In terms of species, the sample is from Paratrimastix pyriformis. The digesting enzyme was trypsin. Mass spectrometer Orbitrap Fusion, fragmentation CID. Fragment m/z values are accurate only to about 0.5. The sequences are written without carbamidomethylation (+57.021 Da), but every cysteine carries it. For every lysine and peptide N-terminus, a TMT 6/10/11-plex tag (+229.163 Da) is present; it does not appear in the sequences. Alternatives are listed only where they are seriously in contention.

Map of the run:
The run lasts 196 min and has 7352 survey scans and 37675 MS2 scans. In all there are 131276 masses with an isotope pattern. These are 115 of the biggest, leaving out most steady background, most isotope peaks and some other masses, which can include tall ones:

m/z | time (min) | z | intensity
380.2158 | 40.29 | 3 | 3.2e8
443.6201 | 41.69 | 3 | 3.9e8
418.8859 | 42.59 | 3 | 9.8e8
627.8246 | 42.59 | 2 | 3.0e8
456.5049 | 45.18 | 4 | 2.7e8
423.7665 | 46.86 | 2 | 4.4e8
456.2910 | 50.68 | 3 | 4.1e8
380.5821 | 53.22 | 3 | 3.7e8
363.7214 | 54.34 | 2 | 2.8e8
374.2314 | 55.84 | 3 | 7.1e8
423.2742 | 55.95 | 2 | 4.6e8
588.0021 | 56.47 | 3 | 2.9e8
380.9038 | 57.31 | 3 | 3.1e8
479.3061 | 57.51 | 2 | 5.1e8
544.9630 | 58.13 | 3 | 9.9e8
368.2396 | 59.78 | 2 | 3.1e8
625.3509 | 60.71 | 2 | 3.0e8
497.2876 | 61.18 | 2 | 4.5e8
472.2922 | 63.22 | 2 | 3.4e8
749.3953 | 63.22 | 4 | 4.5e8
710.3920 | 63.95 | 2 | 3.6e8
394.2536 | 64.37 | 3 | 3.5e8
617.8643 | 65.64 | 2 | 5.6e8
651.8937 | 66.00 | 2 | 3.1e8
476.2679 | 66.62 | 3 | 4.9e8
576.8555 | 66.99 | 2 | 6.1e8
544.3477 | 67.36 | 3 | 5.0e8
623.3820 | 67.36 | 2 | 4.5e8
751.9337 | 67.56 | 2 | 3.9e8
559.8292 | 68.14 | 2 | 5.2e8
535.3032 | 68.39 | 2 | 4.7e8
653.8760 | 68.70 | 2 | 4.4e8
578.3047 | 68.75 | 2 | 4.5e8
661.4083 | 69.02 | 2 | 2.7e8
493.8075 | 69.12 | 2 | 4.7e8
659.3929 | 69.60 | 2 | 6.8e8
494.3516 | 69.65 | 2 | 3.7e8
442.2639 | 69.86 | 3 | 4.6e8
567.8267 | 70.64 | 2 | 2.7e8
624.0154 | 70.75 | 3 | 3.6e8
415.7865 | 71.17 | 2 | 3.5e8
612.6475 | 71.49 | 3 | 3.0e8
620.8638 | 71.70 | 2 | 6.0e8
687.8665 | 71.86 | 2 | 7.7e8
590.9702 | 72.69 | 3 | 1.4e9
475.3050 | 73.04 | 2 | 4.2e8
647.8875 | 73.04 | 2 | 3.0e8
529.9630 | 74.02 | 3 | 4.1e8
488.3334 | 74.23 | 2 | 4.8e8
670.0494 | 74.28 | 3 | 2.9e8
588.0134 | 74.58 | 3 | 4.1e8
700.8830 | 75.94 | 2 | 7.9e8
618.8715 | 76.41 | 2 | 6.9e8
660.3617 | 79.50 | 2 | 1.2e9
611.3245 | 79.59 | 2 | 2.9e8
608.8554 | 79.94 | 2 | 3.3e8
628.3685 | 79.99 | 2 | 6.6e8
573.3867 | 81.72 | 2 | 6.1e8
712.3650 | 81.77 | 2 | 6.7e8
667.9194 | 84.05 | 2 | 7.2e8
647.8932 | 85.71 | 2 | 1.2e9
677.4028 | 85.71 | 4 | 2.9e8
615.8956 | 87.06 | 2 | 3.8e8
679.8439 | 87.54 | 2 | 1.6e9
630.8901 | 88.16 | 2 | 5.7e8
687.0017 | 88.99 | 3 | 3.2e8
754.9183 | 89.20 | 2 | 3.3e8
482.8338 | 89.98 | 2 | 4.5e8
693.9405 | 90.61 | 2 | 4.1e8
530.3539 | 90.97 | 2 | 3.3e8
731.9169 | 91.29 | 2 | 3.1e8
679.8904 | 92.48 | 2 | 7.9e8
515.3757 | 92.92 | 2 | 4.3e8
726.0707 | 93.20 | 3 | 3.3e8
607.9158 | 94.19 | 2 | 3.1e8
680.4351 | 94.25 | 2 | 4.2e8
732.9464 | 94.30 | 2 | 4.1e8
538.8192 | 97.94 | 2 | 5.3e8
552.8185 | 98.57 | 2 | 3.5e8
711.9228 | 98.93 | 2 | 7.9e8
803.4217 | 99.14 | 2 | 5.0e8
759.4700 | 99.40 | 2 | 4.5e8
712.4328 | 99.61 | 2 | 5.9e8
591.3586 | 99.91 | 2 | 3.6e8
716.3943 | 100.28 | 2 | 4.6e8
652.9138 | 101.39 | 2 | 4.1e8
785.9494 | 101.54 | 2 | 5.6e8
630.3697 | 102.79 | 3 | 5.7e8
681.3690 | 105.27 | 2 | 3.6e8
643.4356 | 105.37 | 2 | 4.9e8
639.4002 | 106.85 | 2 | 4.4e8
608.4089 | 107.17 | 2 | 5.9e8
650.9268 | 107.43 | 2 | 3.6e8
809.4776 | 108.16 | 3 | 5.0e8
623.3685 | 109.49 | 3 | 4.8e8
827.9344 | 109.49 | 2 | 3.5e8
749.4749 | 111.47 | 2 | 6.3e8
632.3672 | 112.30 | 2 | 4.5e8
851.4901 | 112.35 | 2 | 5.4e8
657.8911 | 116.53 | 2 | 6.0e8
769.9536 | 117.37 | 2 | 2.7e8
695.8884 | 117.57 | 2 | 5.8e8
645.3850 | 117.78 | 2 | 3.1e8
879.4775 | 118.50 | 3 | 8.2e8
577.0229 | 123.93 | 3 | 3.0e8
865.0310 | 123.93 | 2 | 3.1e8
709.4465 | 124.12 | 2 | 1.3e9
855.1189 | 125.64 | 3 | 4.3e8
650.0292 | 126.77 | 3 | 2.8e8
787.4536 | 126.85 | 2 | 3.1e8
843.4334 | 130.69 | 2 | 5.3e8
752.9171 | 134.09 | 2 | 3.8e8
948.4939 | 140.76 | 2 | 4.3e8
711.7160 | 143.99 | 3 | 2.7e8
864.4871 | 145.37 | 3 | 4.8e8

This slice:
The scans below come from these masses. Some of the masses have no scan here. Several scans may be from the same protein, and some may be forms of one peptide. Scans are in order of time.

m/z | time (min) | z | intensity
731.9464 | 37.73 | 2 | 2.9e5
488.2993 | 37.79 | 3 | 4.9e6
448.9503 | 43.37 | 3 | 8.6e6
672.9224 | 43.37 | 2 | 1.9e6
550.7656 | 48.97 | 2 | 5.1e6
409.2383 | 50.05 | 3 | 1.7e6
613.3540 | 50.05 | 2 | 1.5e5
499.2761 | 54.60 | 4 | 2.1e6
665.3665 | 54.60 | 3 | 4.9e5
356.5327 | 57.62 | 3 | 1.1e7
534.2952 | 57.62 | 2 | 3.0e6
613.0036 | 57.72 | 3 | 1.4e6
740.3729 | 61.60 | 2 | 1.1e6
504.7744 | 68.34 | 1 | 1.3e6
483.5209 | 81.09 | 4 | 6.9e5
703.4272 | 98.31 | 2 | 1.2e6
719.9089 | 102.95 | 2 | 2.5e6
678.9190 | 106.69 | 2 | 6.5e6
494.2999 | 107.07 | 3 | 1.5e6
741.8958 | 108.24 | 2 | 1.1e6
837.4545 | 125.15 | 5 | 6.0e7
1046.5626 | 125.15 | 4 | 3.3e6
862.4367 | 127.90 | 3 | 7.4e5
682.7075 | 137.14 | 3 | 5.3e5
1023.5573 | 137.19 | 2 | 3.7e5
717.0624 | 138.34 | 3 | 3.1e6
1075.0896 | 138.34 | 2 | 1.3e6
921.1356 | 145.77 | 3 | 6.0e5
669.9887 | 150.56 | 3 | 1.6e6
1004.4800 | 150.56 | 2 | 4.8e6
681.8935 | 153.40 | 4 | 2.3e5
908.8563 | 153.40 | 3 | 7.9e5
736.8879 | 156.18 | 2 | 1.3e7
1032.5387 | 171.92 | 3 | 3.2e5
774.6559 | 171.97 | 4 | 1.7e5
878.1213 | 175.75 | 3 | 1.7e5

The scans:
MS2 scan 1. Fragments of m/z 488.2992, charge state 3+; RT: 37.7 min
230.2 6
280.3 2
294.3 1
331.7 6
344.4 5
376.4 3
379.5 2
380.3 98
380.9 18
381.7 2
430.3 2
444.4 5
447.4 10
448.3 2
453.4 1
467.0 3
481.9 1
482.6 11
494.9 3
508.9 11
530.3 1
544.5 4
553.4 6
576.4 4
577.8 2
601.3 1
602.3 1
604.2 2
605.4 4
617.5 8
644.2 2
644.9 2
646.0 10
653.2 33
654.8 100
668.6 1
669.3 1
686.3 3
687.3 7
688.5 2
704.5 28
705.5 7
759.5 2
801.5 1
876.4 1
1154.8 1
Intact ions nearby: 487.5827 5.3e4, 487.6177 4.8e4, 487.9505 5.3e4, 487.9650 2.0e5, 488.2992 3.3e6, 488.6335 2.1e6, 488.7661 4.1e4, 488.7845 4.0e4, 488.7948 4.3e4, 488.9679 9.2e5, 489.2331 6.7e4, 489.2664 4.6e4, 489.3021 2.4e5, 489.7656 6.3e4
Possible sequences:
- KGDQEAK, probability 99%
Peaks accounted for: y1 (376.4) | b3++ (380.3) | b4++ (444.4) | y2 (447.4) | y2 isotope (448.3) | p-H2O+++ (482.6) | b5++ (508.9) | b6++ (544.5) | y3 (576.4) | y4 (704.5) | y4 isotope (705.5) | b3 (759.5)

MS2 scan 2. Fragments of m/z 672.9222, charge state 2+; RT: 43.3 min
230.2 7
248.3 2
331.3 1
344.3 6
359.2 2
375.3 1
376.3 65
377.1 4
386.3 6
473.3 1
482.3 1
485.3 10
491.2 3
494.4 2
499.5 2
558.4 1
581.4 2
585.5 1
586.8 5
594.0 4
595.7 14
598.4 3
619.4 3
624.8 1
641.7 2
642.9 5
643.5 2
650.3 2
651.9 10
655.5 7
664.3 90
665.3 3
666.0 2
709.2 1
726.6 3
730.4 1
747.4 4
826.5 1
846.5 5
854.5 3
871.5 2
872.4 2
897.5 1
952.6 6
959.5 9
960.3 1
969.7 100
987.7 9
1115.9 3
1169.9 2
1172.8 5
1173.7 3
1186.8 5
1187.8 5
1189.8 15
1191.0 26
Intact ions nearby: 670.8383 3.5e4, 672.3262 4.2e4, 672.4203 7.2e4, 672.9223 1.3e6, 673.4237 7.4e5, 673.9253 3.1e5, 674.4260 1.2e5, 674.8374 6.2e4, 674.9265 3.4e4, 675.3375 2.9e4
Possible sequences:
- RLVQQDK, probability 99%
Peaks accounted for: y1-NH3 (359.2) | y1 (376.3) | y1 isotope (377.1) | b1 (386.3) | b6++ (485.3) | y2 (491.2) | b3 (598.4) | y3 (619.4) | p-H2O++ (664.3) | b4 (726.6) | y4 (747.4) | y5 (846.5) | b5 (854.5) | b6-NH3 (952.6) | y6 (959.5) | b6 (969.7)

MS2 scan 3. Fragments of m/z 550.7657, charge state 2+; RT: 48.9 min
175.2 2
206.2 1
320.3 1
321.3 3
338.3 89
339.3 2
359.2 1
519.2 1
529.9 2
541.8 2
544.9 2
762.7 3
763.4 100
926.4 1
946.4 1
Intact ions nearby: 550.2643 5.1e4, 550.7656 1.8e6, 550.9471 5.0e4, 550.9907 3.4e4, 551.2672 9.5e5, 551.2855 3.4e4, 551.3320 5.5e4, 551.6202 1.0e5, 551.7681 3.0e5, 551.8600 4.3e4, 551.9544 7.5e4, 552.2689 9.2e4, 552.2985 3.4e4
Possible sequences:
- EGMTDYR, probability 90%
Peaks accounted for: y1 (175.2) | y2-NH3 (321.3) | y2 (338.3) | b1 (359.2) | b5 (763.4) | b6 (926.4)

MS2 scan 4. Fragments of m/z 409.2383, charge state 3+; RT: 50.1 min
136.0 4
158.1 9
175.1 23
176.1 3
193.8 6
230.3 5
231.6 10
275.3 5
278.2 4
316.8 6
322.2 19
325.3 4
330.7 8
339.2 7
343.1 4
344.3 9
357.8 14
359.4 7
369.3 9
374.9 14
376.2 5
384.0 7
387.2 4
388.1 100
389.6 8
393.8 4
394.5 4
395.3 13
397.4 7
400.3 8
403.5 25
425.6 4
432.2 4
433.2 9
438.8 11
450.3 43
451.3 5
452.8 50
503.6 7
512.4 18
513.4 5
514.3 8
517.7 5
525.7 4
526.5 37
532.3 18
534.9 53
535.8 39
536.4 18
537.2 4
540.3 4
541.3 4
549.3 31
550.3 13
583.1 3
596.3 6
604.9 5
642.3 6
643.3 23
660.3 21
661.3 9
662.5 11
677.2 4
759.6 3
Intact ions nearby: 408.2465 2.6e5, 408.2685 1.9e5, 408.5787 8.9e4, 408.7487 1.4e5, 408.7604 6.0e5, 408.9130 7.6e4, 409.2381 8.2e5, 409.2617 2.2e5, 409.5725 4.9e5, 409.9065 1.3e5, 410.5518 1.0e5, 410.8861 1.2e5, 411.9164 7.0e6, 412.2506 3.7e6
Possible sequences:
- RYQVQFR, probability 99%
Peaks accounted for: imm Y (136.0) | y1-NH3 (158.1) | y1 (175.1) | y2 (322.2) | p-H2O+++ (403.5) | y3-H2O (432.2) | y3-NH3 (433.2) | y3 (450.3) | y3 isotope (451.3) | b5++ (452.8) | b6++ (526.5) | b2-NH3 or y4-NH3 (532.3) | y4 (549.3) | y4 isotope (550.3) | b3-NH3 or y5-NH3 (660.3)

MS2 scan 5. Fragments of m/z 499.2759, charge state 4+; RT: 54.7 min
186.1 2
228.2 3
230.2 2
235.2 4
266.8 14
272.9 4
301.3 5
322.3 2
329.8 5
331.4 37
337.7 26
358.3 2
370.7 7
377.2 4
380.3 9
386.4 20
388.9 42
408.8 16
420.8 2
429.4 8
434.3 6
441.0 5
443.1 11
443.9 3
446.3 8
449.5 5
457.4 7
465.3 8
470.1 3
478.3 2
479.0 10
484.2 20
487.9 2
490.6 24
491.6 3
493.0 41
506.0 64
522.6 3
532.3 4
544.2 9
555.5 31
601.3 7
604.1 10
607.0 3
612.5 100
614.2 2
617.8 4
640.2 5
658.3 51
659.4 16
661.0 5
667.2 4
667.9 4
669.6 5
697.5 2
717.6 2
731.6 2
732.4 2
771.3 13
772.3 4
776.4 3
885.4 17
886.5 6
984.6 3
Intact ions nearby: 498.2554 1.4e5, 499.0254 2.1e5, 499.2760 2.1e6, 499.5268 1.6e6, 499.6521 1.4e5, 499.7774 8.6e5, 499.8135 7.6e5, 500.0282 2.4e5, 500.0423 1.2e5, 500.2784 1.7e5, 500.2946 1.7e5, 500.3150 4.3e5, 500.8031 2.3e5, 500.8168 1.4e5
Possible sequences:
- GAADGGLNVPHN[Deamidated]EKR, probability 99%
Peaks accounted for: y2++ (266.8) | y3++ (331.4) | b2 (358.3) | b7++ (386.4) | y4++ (388.9) | y8+++ (408.8) | b3 (429.4) | b8++ (443.1) | y10+++ (465.3) | b9++ (493.0) | y6++ (506.0) | y2 (532.3) | b4 (544.2) | y7++ (555.5) | b5 (601.3) | y8++ (612.5) | b6-H2O (640.2) | b6 (658.3) | b6 isotope (659.4) | y10++ (697.5) | b7 (771.3) | b7 isotope (772.3) | y4 (776.4) | b8 (885.4) | b8 isotope (886.5) | b9 (984.6)

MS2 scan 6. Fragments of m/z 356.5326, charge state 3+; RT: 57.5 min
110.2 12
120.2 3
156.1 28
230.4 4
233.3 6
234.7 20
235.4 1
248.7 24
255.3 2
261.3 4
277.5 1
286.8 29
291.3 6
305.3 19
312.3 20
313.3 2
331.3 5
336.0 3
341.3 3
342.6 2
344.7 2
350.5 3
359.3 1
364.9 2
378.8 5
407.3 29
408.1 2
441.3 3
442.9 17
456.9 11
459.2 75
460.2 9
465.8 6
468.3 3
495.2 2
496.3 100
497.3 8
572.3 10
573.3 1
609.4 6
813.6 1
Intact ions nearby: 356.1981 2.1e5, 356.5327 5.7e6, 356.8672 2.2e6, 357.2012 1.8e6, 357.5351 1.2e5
Possible sequences:
- EHIFGVH, probability 99%
Peaks accounted for: imm H (110.2) | imm F (120.2) | y1 (156.1) | y4++ (230.4) | b2++ (248.7) | y2 (255.3) | y5++ (286.8) | b3++ (305.3) | y3 (312.3) | a1 (331.3) | p-H2O+++ (350.5) | b1 (359.3) | b4++ (378.8) | b5++ (407.3) | b6++ (456.9) | y4 (459.2) | y4 isotope (460.2) | a2 (468.3) | b2 (496.3) | b2 isotope (497.3) | y5 (572.3) | y5 isotope (573.3) | b3 (609.4)

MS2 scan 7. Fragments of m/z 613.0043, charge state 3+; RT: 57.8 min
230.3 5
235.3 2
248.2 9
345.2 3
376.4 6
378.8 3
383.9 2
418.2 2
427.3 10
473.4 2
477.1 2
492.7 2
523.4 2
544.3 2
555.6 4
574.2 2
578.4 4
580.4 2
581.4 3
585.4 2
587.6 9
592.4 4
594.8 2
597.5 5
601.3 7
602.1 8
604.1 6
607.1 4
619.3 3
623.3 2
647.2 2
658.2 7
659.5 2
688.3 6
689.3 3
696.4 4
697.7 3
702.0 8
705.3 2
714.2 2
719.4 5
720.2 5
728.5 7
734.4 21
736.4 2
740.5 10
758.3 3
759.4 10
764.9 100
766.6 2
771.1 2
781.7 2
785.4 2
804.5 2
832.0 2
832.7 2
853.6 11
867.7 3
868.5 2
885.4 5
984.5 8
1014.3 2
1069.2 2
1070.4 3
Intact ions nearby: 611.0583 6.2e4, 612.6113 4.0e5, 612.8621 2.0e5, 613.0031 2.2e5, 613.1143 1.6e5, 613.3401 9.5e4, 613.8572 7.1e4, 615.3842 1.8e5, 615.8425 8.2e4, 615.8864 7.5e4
Against scan 5, the neutral mass is about 157.08 Da lighter. Recurring here: scan 5's b4, b6, b8 and b9. Moved by the same mass, divided by the ion's charge: that scan's y4 to 619.3 (y3 here), y6++ to 427.3 (y5++ here).
Possible sequences:
- GAADGGLNVPHNEK, probability 99%
Peaks accounted for: y1 (376.4) | y5++ (427.3) | b4 (544.3) | y3 (619.3) | b6 (658.2) | y12++ (740.5) | y5 (853.6) | b8 (885.4) | b9 (984.5)

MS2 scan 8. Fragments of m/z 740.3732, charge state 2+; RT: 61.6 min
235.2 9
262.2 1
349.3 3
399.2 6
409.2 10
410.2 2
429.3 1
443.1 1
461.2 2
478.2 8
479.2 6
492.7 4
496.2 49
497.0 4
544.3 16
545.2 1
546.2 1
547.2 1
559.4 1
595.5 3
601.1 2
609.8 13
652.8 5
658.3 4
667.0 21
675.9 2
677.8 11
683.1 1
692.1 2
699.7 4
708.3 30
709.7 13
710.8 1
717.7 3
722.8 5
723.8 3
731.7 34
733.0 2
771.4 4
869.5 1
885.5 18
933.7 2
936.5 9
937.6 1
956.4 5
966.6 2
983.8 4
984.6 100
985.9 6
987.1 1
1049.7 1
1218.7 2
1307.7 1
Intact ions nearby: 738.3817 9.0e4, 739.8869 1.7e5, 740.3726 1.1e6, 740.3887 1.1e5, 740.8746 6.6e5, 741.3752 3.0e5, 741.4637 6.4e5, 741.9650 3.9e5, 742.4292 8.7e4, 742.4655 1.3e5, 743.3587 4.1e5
Against scan 7, this peptide measures about 357.26 Da lighter. Shared peaks include scan 7's b4, b6, b8 and b9. Moved by the same mass: that scan's y5 to 496.2 (y4 here).
Possible sequences:
- GAADGGLNVPHNE, probability 99%
Peaks accounted for: y3 (399.2) | y4-H2O (478.2) | y4 (496.2) | y4 isotope (497.0) | b4 (544.3) | b4 isotope (545.2) | y5 (595.5) | b11++ (609.8) | b6 (658.3) | b12++ (667.0) | p-H2O++ (731.7) | b7 (771.4) | b8 (885.5) | y9 (936.5) | y9 isotope (937.6) | b9 (984.6)

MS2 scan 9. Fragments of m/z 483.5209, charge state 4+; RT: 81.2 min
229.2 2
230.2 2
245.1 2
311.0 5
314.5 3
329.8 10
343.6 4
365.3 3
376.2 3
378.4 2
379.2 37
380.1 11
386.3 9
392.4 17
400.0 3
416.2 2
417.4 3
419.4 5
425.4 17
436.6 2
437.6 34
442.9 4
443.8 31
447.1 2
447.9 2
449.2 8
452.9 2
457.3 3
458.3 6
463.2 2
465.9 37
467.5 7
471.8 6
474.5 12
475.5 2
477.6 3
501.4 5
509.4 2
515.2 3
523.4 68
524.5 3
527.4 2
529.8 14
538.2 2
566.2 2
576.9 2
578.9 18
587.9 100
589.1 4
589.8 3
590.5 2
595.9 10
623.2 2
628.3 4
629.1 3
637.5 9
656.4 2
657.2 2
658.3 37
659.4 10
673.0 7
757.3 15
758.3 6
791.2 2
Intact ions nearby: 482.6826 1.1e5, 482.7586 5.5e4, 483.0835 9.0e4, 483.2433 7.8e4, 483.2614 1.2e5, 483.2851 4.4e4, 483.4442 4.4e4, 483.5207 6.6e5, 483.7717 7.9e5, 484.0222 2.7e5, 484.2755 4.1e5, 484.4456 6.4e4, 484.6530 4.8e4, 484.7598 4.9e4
Possible sequences:
- EVEAVEDGPRPFK, probability 99%
Peaks accounted for: b4++ (329.8) | y1 (376.2) | b5++ (379.2) | y8+++ (392.4) | y9+++ (425.4) | y5++ (437.6) | b6++ (443.8) | y10+++ (449.2) | b2 (458.3) | y6++ (465.9) | y2 or y7++ (523.4) | b8++ (529.8) | y8++ (587.9) | y9++ (637.5) | b10++ (656.4) | b4 (658.3) | b4 isotope (659.4) | y10++ (673.0) | b5 (757.3) | b5 isotope (758.3)

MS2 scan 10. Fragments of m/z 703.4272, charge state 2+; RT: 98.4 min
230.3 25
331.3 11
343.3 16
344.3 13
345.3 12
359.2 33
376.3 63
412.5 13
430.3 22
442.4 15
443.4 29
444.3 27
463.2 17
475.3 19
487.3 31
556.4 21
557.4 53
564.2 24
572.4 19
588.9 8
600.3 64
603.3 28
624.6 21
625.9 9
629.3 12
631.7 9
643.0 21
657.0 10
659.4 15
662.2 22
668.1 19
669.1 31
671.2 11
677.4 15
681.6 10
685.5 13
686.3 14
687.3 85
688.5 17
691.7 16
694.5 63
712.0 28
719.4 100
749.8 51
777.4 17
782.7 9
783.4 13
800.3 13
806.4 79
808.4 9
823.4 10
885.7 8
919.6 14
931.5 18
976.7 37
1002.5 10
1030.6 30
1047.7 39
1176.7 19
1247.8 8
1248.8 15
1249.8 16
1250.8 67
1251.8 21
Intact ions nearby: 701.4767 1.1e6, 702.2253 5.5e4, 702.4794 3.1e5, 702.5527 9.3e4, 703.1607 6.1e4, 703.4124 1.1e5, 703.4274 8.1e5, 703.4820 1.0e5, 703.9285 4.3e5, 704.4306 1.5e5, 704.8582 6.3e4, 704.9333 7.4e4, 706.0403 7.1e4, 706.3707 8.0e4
Possible sequences:
- EAGLSPFVK, probability 99%
Peaks accounted for: a1 (331.3) | b1 (359.2) | y1 (376.3) | b2 (430.3) | y2 (475.3) | b3 (487.3) | a4 (572.4) | b4 (600.3) | a5 (659.4) | b5 (687.3) | b5 isotope (688.5) | p-H2O++ (694.5) | y4 (719.4) | y5 (806.4) | y6 (919.6) | b7 (931.5) | y7 (976.7) | a8 (1002.5) | b8 (1030.6) | y8 (1047.7)

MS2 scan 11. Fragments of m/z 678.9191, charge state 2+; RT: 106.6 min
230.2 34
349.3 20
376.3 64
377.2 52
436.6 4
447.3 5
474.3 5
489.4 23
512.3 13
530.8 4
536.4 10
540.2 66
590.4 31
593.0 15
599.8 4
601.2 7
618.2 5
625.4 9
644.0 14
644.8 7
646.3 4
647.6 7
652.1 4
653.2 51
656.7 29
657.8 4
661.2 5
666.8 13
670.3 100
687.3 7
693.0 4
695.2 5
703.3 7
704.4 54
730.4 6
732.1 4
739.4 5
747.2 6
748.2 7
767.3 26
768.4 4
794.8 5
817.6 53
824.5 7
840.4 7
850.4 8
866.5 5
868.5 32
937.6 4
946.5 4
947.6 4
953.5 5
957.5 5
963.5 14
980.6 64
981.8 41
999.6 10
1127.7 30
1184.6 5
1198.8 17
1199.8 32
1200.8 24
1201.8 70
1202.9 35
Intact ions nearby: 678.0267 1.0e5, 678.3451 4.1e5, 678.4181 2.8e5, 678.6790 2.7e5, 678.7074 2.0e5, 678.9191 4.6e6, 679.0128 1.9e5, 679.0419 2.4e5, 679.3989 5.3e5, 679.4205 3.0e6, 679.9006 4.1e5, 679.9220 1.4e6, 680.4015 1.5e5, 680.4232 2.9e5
Possible sequences:
- FYLNTIK, probability 99%
Peaks accounted for: a1 (349.3) | y1 (376.3) | y2 (489.4) | a2 (512.3) | b2 (540.2) | y3 (590.4) | a3 (625.4) | b3 (653.2) | p-H2O++ (670.3) | y4-NH3 (687.3) | y4 (704.4) | a4 (739.4) | b4 (767.3) | b4 isotope (768.4) | y5 (817.6) | a5 (840.4) | b5-H2O (850.4) | b5 (868.5) | a6 (953.5) | b6-H2O or y6-NH3 (963.5) | y6 (980.6) | y6 isotope (981.8)

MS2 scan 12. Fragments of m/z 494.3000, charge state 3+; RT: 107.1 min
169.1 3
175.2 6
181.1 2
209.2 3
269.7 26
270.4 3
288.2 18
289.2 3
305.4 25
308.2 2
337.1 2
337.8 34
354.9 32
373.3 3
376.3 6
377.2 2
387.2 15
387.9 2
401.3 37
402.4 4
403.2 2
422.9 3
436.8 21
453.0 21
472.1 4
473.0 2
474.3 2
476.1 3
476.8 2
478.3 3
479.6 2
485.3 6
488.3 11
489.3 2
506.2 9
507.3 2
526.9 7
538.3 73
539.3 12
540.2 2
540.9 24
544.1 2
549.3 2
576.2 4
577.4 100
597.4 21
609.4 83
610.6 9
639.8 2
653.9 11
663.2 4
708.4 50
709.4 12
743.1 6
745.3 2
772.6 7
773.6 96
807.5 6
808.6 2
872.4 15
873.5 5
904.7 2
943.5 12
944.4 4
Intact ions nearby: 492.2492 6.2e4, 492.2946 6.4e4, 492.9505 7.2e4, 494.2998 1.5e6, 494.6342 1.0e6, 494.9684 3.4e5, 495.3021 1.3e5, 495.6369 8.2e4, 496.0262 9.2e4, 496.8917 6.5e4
Possible sequences:
- FEAPVVAHLLR, probability 99%
Peaks accounted for: y1 (175.2) | y4++ (269.7) | y2 (288.2) | y5++ (305.4) | b4++ (337.8) | y6++ (354.9) | b5++ (387.2) | y3 (401.3) | y3 isotope (402.4) | b6++ (436.8) | y8++ (453.0) | a2 (478.3) | b2 (506.2) | b2 isotope (507.3) | y4 (538.3) | y4 isotope (539.3) | b8++ (540.9) | a3 (549.3) | b3 (577.4) | b9++ (597.4) | y5 (609.4) | y5 isotope (610.6) | b10++ (653.9) | y6 (708.4) | y6 isotope (709.4) | y7 (807.5) | y7 isotope (808.6) | b6 (872.4) | b6 isotope (873.5) | y8 (904.7) | b7 (943.5) | b7 isotope (944.4)

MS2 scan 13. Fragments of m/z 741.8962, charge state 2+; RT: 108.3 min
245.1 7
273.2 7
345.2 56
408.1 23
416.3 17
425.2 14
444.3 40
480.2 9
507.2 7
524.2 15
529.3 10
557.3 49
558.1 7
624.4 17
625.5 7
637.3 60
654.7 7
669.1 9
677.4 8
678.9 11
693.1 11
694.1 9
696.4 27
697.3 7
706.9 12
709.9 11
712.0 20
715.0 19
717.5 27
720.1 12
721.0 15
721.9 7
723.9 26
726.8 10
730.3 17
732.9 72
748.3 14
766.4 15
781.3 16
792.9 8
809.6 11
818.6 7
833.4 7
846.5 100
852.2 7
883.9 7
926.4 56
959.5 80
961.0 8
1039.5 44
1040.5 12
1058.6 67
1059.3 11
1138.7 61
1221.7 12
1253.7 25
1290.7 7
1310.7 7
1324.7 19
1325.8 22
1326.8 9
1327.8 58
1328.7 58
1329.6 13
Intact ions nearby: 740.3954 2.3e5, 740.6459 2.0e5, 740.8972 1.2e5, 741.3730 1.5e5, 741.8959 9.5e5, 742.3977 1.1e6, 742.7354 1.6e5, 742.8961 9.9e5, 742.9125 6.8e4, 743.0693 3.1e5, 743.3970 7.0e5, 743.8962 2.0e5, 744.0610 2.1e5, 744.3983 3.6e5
Possible sequences:
- DVICQ[Deamidated]IVYSR, probability 99%
Peaks accounted for: y2-NH3 (245.1) | b1 (345.2) | y3-NH3 (408.1) | a2 (416.3) | y3 (425.2) | b2 (444.3) | y4-NH3 (507.2) | y4 (524.2) | a3 (529.3) | b3 (557.3) | b3 isotope (558.1) | y5 (637.3) | b4 (717.5) | p-H2O++ (732.9) | y6-H2O (748.3) | y6 (766.4) | a5 (818.6) | b5 (846.5) | y7 (926.4) | b6 (959.5) | y8 (1039.5) | y8 isotope (1040.5) | b7 (1058.6) | y9 (1138.7) | b8 (1221.7) | b9-H2O (1290.7)

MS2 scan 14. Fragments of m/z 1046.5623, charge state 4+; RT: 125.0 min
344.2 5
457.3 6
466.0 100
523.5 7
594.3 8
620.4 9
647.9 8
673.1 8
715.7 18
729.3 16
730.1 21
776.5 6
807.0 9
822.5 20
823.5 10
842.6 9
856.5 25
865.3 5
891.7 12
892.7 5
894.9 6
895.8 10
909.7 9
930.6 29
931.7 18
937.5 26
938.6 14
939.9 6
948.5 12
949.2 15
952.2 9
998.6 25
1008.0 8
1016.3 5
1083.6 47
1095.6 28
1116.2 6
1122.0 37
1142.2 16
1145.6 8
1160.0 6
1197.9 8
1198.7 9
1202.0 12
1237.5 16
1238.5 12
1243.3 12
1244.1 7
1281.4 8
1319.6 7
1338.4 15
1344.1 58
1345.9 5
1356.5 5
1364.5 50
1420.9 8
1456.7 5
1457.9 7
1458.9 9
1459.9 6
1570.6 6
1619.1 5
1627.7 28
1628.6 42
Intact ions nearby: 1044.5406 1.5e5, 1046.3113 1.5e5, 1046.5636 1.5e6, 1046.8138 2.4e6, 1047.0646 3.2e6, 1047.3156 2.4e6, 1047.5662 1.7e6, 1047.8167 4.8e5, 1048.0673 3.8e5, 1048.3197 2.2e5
Possible sequences:
- NLHLDDKYPGVANVTGEISEVEAVEDGPRPFK, probability 99%
Peaks accounted for: b1 (344.2) | b2 (457.3) | y6++ (466.0) | b3 (594.3) | y3 (620.4) | b7++ (647.9) | y10++ (673.1) | b8++ (729.3) | y4 (776.5) | b5 (822.5) | b5 isotope (823.5) | y5-NH3 or b11++ (856.5) | b12++ (891.7) | y14++ (894.9) | y24+++ (909.7) | y6 (930.6) | y6 isotope (931.7) | b6 (937.5) | b6 isotope (938.6) | b13++ (948.5) | y16++ (1016.3) | y20++ (1202.0) | y30+++ (1243.3) | y11-NH3 (1456.7) | b8 (1457.9) | b26++ (1627.7)

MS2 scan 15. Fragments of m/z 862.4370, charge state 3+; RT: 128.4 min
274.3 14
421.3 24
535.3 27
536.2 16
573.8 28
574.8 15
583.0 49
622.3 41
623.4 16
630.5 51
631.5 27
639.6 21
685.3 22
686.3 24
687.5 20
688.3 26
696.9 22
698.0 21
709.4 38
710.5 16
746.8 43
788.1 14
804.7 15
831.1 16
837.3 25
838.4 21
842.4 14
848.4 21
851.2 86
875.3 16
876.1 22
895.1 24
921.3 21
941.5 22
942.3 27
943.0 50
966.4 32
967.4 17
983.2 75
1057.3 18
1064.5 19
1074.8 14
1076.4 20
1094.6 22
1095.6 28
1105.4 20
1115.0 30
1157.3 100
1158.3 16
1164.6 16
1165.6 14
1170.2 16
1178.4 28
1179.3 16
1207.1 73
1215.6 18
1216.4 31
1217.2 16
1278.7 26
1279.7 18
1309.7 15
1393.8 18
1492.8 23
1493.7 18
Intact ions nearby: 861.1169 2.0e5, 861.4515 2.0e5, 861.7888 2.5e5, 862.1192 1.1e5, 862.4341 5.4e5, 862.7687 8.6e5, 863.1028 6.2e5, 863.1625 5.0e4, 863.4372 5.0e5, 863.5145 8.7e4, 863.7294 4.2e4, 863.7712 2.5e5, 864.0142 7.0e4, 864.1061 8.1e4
Possible sequences:
- VLADCFQTIDVQEQSSNFVR, probability 90%
Peaks accounted for: y2 (274.3) | y3 (421.3) | y4 (535.3) | b8++ (583.0) | y5 (622.3) | y5 isotope (623.4) | b10++ (696.9) | y6 (709.4) | y6 isotope (710.5) | b11++ (746.8) | y7 (837.3) | b13++ (875.3) | y8 (966.4) | y8 isotope (967.4) | y9 (1094.6) | b8 (1164.6) | b8 isotope (1165.6)

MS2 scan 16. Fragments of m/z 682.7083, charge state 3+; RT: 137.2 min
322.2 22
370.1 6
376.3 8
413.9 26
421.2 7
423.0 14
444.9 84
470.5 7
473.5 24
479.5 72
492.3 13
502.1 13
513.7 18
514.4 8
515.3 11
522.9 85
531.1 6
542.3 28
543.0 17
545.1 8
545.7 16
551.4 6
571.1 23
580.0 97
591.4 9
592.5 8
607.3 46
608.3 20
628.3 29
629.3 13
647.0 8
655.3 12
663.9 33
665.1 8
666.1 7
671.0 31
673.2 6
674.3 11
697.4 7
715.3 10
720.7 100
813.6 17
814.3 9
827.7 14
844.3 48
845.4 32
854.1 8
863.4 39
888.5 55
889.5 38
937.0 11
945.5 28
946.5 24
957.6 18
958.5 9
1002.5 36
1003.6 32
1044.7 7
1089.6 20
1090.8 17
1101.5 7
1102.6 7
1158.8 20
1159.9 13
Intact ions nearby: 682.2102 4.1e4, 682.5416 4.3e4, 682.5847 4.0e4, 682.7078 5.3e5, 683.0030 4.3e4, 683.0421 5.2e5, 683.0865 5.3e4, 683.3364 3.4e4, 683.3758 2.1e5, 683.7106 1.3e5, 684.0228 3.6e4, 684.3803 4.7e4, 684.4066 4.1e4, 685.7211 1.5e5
Possible sequences:
- GVEISELSGGPAIDAVFR, probability 99%
Peaks accounted for: y2 (322.2) | y3 (421.2) | y8++ (444.9) | y9++ (473.5) | y4 (492.3) | y10++ (502.1) | b3 (515.3) | b8++ (522.9) | b9-H2O++ (542.3) | y11++ (545.7) | b9++ (551.4) | b10-H2O++ (571.1) | b10++ (580.0) | y5 (607.3) | y5 isotope (608.3) | b4 or b11++ (628.3) | b12++ (663.9) | b5-H2O (697.4) | b5 (715.3) | b13++ (720.7) | b15++ (813.6) | b6 (844.3) | b6 isotope (845.4) | b16-H2O++ (854.1) | b16++ (863.4) | y8 (888.5) | y8 isotope (889.5) | b17++ (937.0) | y9 (945.5) | b7 (957.6) | b7 isotope (958.5) | y10 (1002.5) | b8 (1044.7) | y11 (1089.6) | b9 (1101.5)

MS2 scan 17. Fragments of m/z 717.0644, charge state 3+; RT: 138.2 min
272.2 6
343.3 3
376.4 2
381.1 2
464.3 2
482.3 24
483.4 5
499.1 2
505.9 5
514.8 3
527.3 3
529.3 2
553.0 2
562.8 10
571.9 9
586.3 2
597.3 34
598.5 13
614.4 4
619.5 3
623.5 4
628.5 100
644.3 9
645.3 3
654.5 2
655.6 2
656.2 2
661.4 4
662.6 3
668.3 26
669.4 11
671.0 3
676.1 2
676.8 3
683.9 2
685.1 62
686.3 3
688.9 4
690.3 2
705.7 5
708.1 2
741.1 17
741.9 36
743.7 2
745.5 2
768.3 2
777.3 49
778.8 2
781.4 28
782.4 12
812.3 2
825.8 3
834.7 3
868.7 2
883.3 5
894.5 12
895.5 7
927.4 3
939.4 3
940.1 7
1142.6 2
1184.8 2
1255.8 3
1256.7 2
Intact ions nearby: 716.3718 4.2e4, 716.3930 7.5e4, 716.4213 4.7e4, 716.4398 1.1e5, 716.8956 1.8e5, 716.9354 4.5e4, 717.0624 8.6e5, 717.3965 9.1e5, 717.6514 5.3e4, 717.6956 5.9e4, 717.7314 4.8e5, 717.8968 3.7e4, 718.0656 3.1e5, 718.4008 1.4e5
Possible sequences:
- IDDAPADTNLLIADPLPR, probability 99%
Peaks accounted for: y2 (272.2) | b1 (343.3) | y4 (482.3) | y4 isotope (483.4) | b9-H2O++ (562.8) | b9++ (571.9) | y5 (597.3) | y5 isotope (598.5) | b10++ (628.5) | b4 (644.3) | b4 isotope (645.3) | y6 (668.3) | b11++ (685.1) | b12++ (741.1) | b13++ (777.3) | y7 (781.4) | y7 isotope (782.4) | b6 (812.3) | y8 (894.5) | y8 isotope (895.5) | b7 (927.4) | b16++ (939.4) | b9 (1142.6)

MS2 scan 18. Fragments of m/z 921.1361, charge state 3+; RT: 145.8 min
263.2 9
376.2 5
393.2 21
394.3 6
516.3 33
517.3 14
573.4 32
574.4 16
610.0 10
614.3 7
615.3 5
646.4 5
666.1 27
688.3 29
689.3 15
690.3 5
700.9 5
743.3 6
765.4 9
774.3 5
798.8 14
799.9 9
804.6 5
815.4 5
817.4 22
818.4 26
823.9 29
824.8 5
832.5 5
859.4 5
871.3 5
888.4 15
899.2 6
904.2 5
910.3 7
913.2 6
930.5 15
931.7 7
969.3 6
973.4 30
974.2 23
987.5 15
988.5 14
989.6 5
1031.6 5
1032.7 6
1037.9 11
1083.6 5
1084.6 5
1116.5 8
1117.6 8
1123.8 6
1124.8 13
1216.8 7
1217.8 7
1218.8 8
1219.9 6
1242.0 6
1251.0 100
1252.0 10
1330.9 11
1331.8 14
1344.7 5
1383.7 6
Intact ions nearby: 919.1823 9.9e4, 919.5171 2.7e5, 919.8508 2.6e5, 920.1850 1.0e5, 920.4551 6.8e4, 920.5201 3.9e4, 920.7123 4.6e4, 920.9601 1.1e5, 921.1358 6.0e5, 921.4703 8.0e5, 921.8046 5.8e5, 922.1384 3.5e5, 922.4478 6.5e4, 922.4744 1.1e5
Possible sequences:
- YPGVANVTGEISEVEAVEDGPRPF, probability 99%
Peaks accounted for: y2 (263.2) | b1 (393.2) | b1 isotope (394.3) | y4 (516.3) | y4 isotope (517.3) | y5 (573.4) | y5 isotope (574.4) | b4 (646.4) | b11++ (666.1) | y6 (688.3) | y6 isotope (689.3) | y7 (817.4) | b14++ (823.9) | b15++ (888.4) | b7 (930.5) | b7 isotope (931.7) | b17++ (973.4) | y9 (987.5) | b8 (1031.6) | b18++ (1037.9) | y10 (1116.5) | b20++ (1123.8) | b10 (1217.8) | y12 (1344.7)

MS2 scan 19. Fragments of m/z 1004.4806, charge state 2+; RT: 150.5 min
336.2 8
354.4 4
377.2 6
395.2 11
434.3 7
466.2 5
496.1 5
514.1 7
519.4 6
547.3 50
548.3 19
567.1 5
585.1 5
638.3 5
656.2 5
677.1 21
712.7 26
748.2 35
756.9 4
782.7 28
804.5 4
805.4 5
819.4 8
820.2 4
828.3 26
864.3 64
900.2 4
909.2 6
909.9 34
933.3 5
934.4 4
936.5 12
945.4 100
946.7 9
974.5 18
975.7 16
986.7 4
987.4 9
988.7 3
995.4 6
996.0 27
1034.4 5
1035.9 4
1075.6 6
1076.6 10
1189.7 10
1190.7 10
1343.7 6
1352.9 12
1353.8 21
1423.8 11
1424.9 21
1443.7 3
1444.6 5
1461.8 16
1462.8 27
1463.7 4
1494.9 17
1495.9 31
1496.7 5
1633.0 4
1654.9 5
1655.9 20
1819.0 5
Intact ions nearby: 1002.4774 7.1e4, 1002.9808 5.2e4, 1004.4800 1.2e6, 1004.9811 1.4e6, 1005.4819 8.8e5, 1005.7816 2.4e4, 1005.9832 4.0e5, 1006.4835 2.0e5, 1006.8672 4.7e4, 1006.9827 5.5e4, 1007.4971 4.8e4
Possible sequences:
- FGLPCGLTNYAACYAT, probability 99%
Peaks accounted for: y3-H2O (336.2) | y3 (354.4) | b1 (377.2) | b2 (434.3) | y4-H2O (496.1) | y4 (514.1) | a3 (519.4) | b3 (547.3) | b3 isotope (548.3) | y5 (585.1) | y6-H2O (638.3) | y6 (656.2) | b5 (804.5) | y7 (819.4) | y7 isotope (820.2) | a7 (946.7) | b7 (974.5) | y9 (1034.4) | b8 (1075.6) | b9 (1189.7) | b10 (1352.9) | b11 (1423.8) | y13-H2O (1443.7) | y13-NH3 (1444.6) | y13 (1461.8) | b12 (1494.9) | b13 (1654.9)

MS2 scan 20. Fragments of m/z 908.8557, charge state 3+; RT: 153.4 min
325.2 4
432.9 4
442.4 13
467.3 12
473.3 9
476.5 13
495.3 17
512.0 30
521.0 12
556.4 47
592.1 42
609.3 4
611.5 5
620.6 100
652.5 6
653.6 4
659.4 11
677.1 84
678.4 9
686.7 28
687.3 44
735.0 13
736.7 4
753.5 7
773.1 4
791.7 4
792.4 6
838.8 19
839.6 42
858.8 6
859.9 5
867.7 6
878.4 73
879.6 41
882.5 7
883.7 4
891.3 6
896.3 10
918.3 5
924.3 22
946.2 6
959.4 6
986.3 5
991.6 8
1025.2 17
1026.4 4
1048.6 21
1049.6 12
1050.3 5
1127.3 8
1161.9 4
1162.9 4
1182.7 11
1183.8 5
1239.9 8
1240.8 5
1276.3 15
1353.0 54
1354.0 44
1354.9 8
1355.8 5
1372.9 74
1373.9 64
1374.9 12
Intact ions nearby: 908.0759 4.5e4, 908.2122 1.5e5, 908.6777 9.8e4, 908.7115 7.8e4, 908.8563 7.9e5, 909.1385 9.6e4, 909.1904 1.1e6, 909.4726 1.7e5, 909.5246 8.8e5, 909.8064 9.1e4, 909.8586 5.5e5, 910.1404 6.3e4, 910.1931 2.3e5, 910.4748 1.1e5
Possible sequences:
- VIPLTESAAAGIPNIGIPTATYAVR, probability 99%
Peaks accounted for: b2 (442.4) | b8++ (521.0) | b9++ (556.4) | b10++ (592.1) | y5 (609.3) | b11++ (620.6) | b4 (652.5) | b12++ (677.1) | y13++ (687.3) | b5 (753.5) | b16-H2O++ (858.8) | b16++ (867.7) | y8 or y18++ (878.4) | b6 (882.5) | b17++ (924.3) | y9 (991.6) | y10 (1048.6) | y10 isotope (1049.6) | y11 (1161.9) | b10 (1182.7) | b10 isotope (1183.8) | b11 (1239.9) | b11 isotope (1240.8) | b12 (1353.0) | b12 isotope (1354.0) | y13 (1372.9) | y13 isotope (1373.9)

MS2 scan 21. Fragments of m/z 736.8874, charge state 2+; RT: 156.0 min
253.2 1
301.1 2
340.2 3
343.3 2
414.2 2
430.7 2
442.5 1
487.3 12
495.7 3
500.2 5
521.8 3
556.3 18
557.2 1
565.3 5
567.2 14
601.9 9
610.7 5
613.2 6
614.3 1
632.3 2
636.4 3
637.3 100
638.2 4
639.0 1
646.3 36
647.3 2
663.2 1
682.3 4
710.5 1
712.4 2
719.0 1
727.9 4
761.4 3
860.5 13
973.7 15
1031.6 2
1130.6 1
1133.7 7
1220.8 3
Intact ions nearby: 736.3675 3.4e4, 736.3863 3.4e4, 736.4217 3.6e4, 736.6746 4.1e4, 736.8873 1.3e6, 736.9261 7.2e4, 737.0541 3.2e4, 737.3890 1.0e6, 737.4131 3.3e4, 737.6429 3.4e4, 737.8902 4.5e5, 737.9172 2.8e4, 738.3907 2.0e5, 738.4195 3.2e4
Possible sequences:
- IVGDFVLCSAY, probability 98%
Peaks accounted for: y2 (253.2) | y3 (340.2) | b1 (343.3) | y4 (500.2) | y5 (613.2) | p-H2O++ (727.9) | b5 (761.4) | b6 (860.5) | b7 (973.7) | b8 (1133.7) | b9 (1220.8)

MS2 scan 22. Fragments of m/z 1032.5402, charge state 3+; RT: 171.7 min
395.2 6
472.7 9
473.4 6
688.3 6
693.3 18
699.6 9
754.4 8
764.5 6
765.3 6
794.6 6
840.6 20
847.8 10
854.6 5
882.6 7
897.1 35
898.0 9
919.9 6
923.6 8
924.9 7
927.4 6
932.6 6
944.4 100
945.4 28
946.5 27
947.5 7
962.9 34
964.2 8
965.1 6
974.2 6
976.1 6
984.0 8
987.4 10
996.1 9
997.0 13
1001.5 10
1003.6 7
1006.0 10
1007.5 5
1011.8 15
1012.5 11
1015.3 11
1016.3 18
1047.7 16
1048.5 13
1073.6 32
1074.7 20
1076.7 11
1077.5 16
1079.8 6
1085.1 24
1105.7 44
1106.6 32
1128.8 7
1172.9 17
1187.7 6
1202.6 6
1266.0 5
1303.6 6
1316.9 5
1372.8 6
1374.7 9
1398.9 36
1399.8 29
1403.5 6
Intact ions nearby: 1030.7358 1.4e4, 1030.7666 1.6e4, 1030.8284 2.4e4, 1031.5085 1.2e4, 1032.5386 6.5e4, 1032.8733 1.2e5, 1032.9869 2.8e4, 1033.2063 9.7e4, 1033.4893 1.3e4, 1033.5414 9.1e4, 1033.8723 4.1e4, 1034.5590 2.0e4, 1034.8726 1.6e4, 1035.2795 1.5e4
Possible sequences:
- LLGTEACMPPVPALLMVEPPCSLQSR, probability 90%
Peaks accounted for: b14++ or y15-H2O++ (840.6) | b15++ (897.1) | y8-NH3 (927.4) | y8 (944.4) | y8 isotope (945.4) | b16++ (962.9) | y18++ (996.1) | b17++ (1012.5) | y9 (1073.6) | y9 isotope (1074.7) | b18++ (1076.7) | b8 (1105.7) | b8 isotope (1106.6) | y10 (1172.9) | b9 (1202.6) | y11 (1303.6) | b11 (1398.9) | b11 isotope (1399.8)

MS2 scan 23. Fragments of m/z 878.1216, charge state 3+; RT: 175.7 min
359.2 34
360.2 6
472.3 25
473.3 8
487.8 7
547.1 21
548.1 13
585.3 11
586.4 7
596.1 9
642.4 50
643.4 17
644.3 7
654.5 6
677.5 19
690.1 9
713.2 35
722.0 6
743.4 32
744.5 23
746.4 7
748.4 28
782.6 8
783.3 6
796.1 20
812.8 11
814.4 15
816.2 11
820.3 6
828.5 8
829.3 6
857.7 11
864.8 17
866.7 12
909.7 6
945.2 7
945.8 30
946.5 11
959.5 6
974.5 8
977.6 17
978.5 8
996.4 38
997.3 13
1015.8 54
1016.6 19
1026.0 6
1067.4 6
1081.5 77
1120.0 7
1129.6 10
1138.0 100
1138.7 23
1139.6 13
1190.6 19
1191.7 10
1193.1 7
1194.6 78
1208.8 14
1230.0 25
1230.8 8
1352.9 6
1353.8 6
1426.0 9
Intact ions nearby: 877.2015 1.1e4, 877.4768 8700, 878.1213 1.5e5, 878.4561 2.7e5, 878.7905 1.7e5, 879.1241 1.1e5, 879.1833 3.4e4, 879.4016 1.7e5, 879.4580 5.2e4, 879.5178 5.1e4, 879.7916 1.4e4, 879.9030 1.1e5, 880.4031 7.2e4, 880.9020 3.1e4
Possible sequences:
- FGLPCGLTN[Deamidated]YAACYATGLLLAR, probability 95%
Peaks accounted for: y3 (359.2) | y3 isotope (360.2) | y4 (472.3) | y4 isotope (473.3) | b7++ (487.8) | b3 (547.1) | y5 (585.3) | y6 (642.4) | y6 isotope (643.4) | b10++ (677.5) | b11++ (713.2) | y13++ (722.0) | y7 (743.4) | b12++ (748.4) | y8 (814.4) | b13++ (828.5) | b14++ (909.7) | b15++ (945.8) | a7 (946.5) | y9-H2O (959.5) | b7 (974.5) | y9 (977.6) | y9 isotope (978.5) | b16++ (996.4) | b17-H2O++ (1015.8) | b19++ (1138.0) | b9 (1190.6) | b9 isotope (1191.7) | b20++ (1194.6) | y11 (1208.8) | b21++ (1230.0)

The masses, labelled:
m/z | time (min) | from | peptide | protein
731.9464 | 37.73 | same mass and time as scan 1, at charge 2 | KGDQEAK | 60S ribosomal protein L5 (A0ABQ8UHN3)
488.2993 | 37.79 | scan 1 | KGDQEAK | 60S ribosomal protein L5 (A0ABQ8UHN3)
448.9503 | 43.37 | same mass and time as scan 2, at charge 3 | RLVQQDK | 60S ribosomal protein L5 (A0ABQ8UHN3)
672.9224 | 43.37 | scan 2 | RLVQQDK | 60S ribosomal protein L5 (A0ABQ8UHN3)
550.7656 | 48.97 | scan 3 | EGMTDYR | 60S ribosomal protein L5 (A0ABQ8UHN3)
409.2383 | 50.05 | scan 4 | RYQVQFR | 60S ribosomal protein L5 (A0ABQ8UHN3)
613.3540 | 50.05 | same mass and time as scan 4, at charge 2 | RYQVQFR | 60S ribosomal protein L5 (A0ABQ8UHN3)
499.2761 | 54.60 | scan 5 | GAADGGLNVPHN[Deamidated]EKR | 60S ribosomal protein L5 (A0ABQ8UHN3)
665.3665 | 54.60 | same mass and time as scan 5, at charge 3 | GAADGGLNVPHN[Deamidated]EKR | 60S ribosomal protein L5 (A0ABQ8UHN3)
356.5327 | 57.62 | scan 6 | EHIFGVH | 60S ribosomal protein L5 (A0ABQ8UHN3)
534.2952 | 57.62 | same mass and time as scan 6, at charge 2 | EHIFGVH | 60S ribosomal protein L5 (A0ABQ8UHN3)
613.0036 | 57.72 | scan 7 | GAADGGLNVPHNEK | 60S ribosomal protein L5 (A0ABQ8UHN3)
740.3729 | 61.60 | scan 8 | GAADGGLNVPHNE | 60S ribosomal protein L5 (A0ABQ8UHN3)
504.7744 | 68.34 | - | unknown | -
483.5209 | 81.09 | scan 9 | EVEAVEDGPRPFK | 60S ribosomal protein L5 (A0ABQ8UHN3)
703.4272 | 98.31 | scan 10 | EAGLSPFVK | Vesicle-fusing ATPase (A0ABQ8UGM4)
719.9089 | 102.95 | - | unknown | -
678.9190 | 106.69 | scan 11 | FYLNTIK | Tryptophanyl-tRNA synthetase (A0ABQ8UFU8)
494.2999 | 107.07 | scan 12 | FEAPVVAHLLR | Vesicle-fusing ATPase (A0ABQ8UGM4)
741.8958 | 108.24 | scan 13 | DVICQ[Deamidated]IVYSR | 60S ribosomal protein L5 (A0ABQ8UHN3)
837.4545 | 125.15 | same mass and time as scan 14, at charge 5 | NLHLDDKYPGVANVTGEISEVEAVEDGPRPFK | 60S ribosomal protein L5 (A0ABQ8UHN3)
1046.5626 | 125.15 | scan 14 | NLHLDDKYPGVANVTGEISEVEAVEDGPRPFK | 60S ribosomal protein L5 (A0ABQ8UHN3)
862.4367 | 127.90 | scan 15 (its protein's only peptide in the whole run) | VLADCFQTIDVQEQSSNFVR | Alpha N-terminal protein methyltransferase 1 (A0ABQ8UMV6) (rests on one peptide)
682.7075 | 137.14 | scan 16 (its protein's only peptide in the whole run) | GVEISELSGGPAIDAVFR | D-glutamate cyclase (A0ABQ8U7G2) (rests on one peptide)
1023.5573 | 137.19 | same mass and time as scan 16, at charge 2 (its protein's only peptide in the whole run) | GVEISELSGGPAIDAVFR | D-glutamate cyclase (A0ABQ8U7G2) (rests on one peptide)
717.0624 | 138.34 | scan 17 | IDDAPADTNLLIADPLPR | Tryptophanyl-tRNA synthetase (A0ABQ8UFU8)
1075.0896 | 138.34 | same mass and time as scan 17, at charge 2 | IDDAPADTNLLIADPLPR | Tryptophanyl-tRNA synthetase (A0ABQ8UFU8)
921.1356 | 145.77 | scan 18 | YPGVANVTGEISEVEAVEDGPRPF | 60S ribosomal protein L5 (A0ABQ8UHN3)
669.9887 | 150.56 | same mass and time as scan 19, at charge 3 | FGLPCGLTNYAACYAT | 60S ribosomal protein L5 (A0ABQ8UHN3)
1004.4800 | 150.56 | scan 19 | FGLPCGLTNYAACYAT | 60S ribosomal protein L5 (A0ABQ8UHN3)
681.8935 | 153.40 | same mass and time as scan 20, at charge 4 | VIPLTESAAAGIPNIGIPTATYAVR | Tryptophanyl-tRNA synthetase (A0ABQ8UFU8)
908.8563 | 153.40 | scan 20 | VIPLTESAAAGIPNIGIPTATYAVR | Tryptophanyl-tRNA synthetase (A0ABQ8UFU8)
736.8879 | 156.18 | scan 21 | IVGDFVLCSAY | 60S ribosomal protein L5 (A0ABQ8UHN3)
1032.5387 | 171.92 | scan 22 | LLGTEACMPPVPALLMVEPPCSLQSR | Tryptophanyl-tRNA synthetase (A0ABQ8UFU8)
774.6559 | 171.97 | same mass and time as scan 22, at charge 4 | LLGTEACMPPVPALLMVEPPCSLQSR | Tryptophanyl-tRNA synthetase (A0ABQ8UFU8)
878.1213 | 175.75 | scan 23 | FGLPCGLTN[Deamidated]YAACYATGLLLAR | 60S ribosomal protein L5 (A0ABQ8UHN3)

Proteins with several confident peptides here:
- Scans 1, 2, 3, 4, 5, 6, 7, 8, 9, 13, 14, 18, 19, 21 and 23: 15 peptides of 60S ribosomal protein L5 (PAPYR_5505, A0ABQ8UHN3). These scans cover residues 175-181, 185-191, 195-201, 219-239, 246-267, 272-303, 325-339, 347-353 and 361-367 of its 472 residues.
- Scans 10 and 12: 2 peptides of Vesicle-fusing ATPase (PAPYR_7015, A0ABQ8UGM4). These scans cover residues 644-652 and 705-715 of its 845 residues.
- Scans 11, 17, 20 and 22: 4 peptides of Tryptophanyl-tRNA synthetase (PAPYR_6245, A0ABQ8UFU8). These scans cover residues 122-128, 132-156, 201-226 and 230-247 of its 364 residues.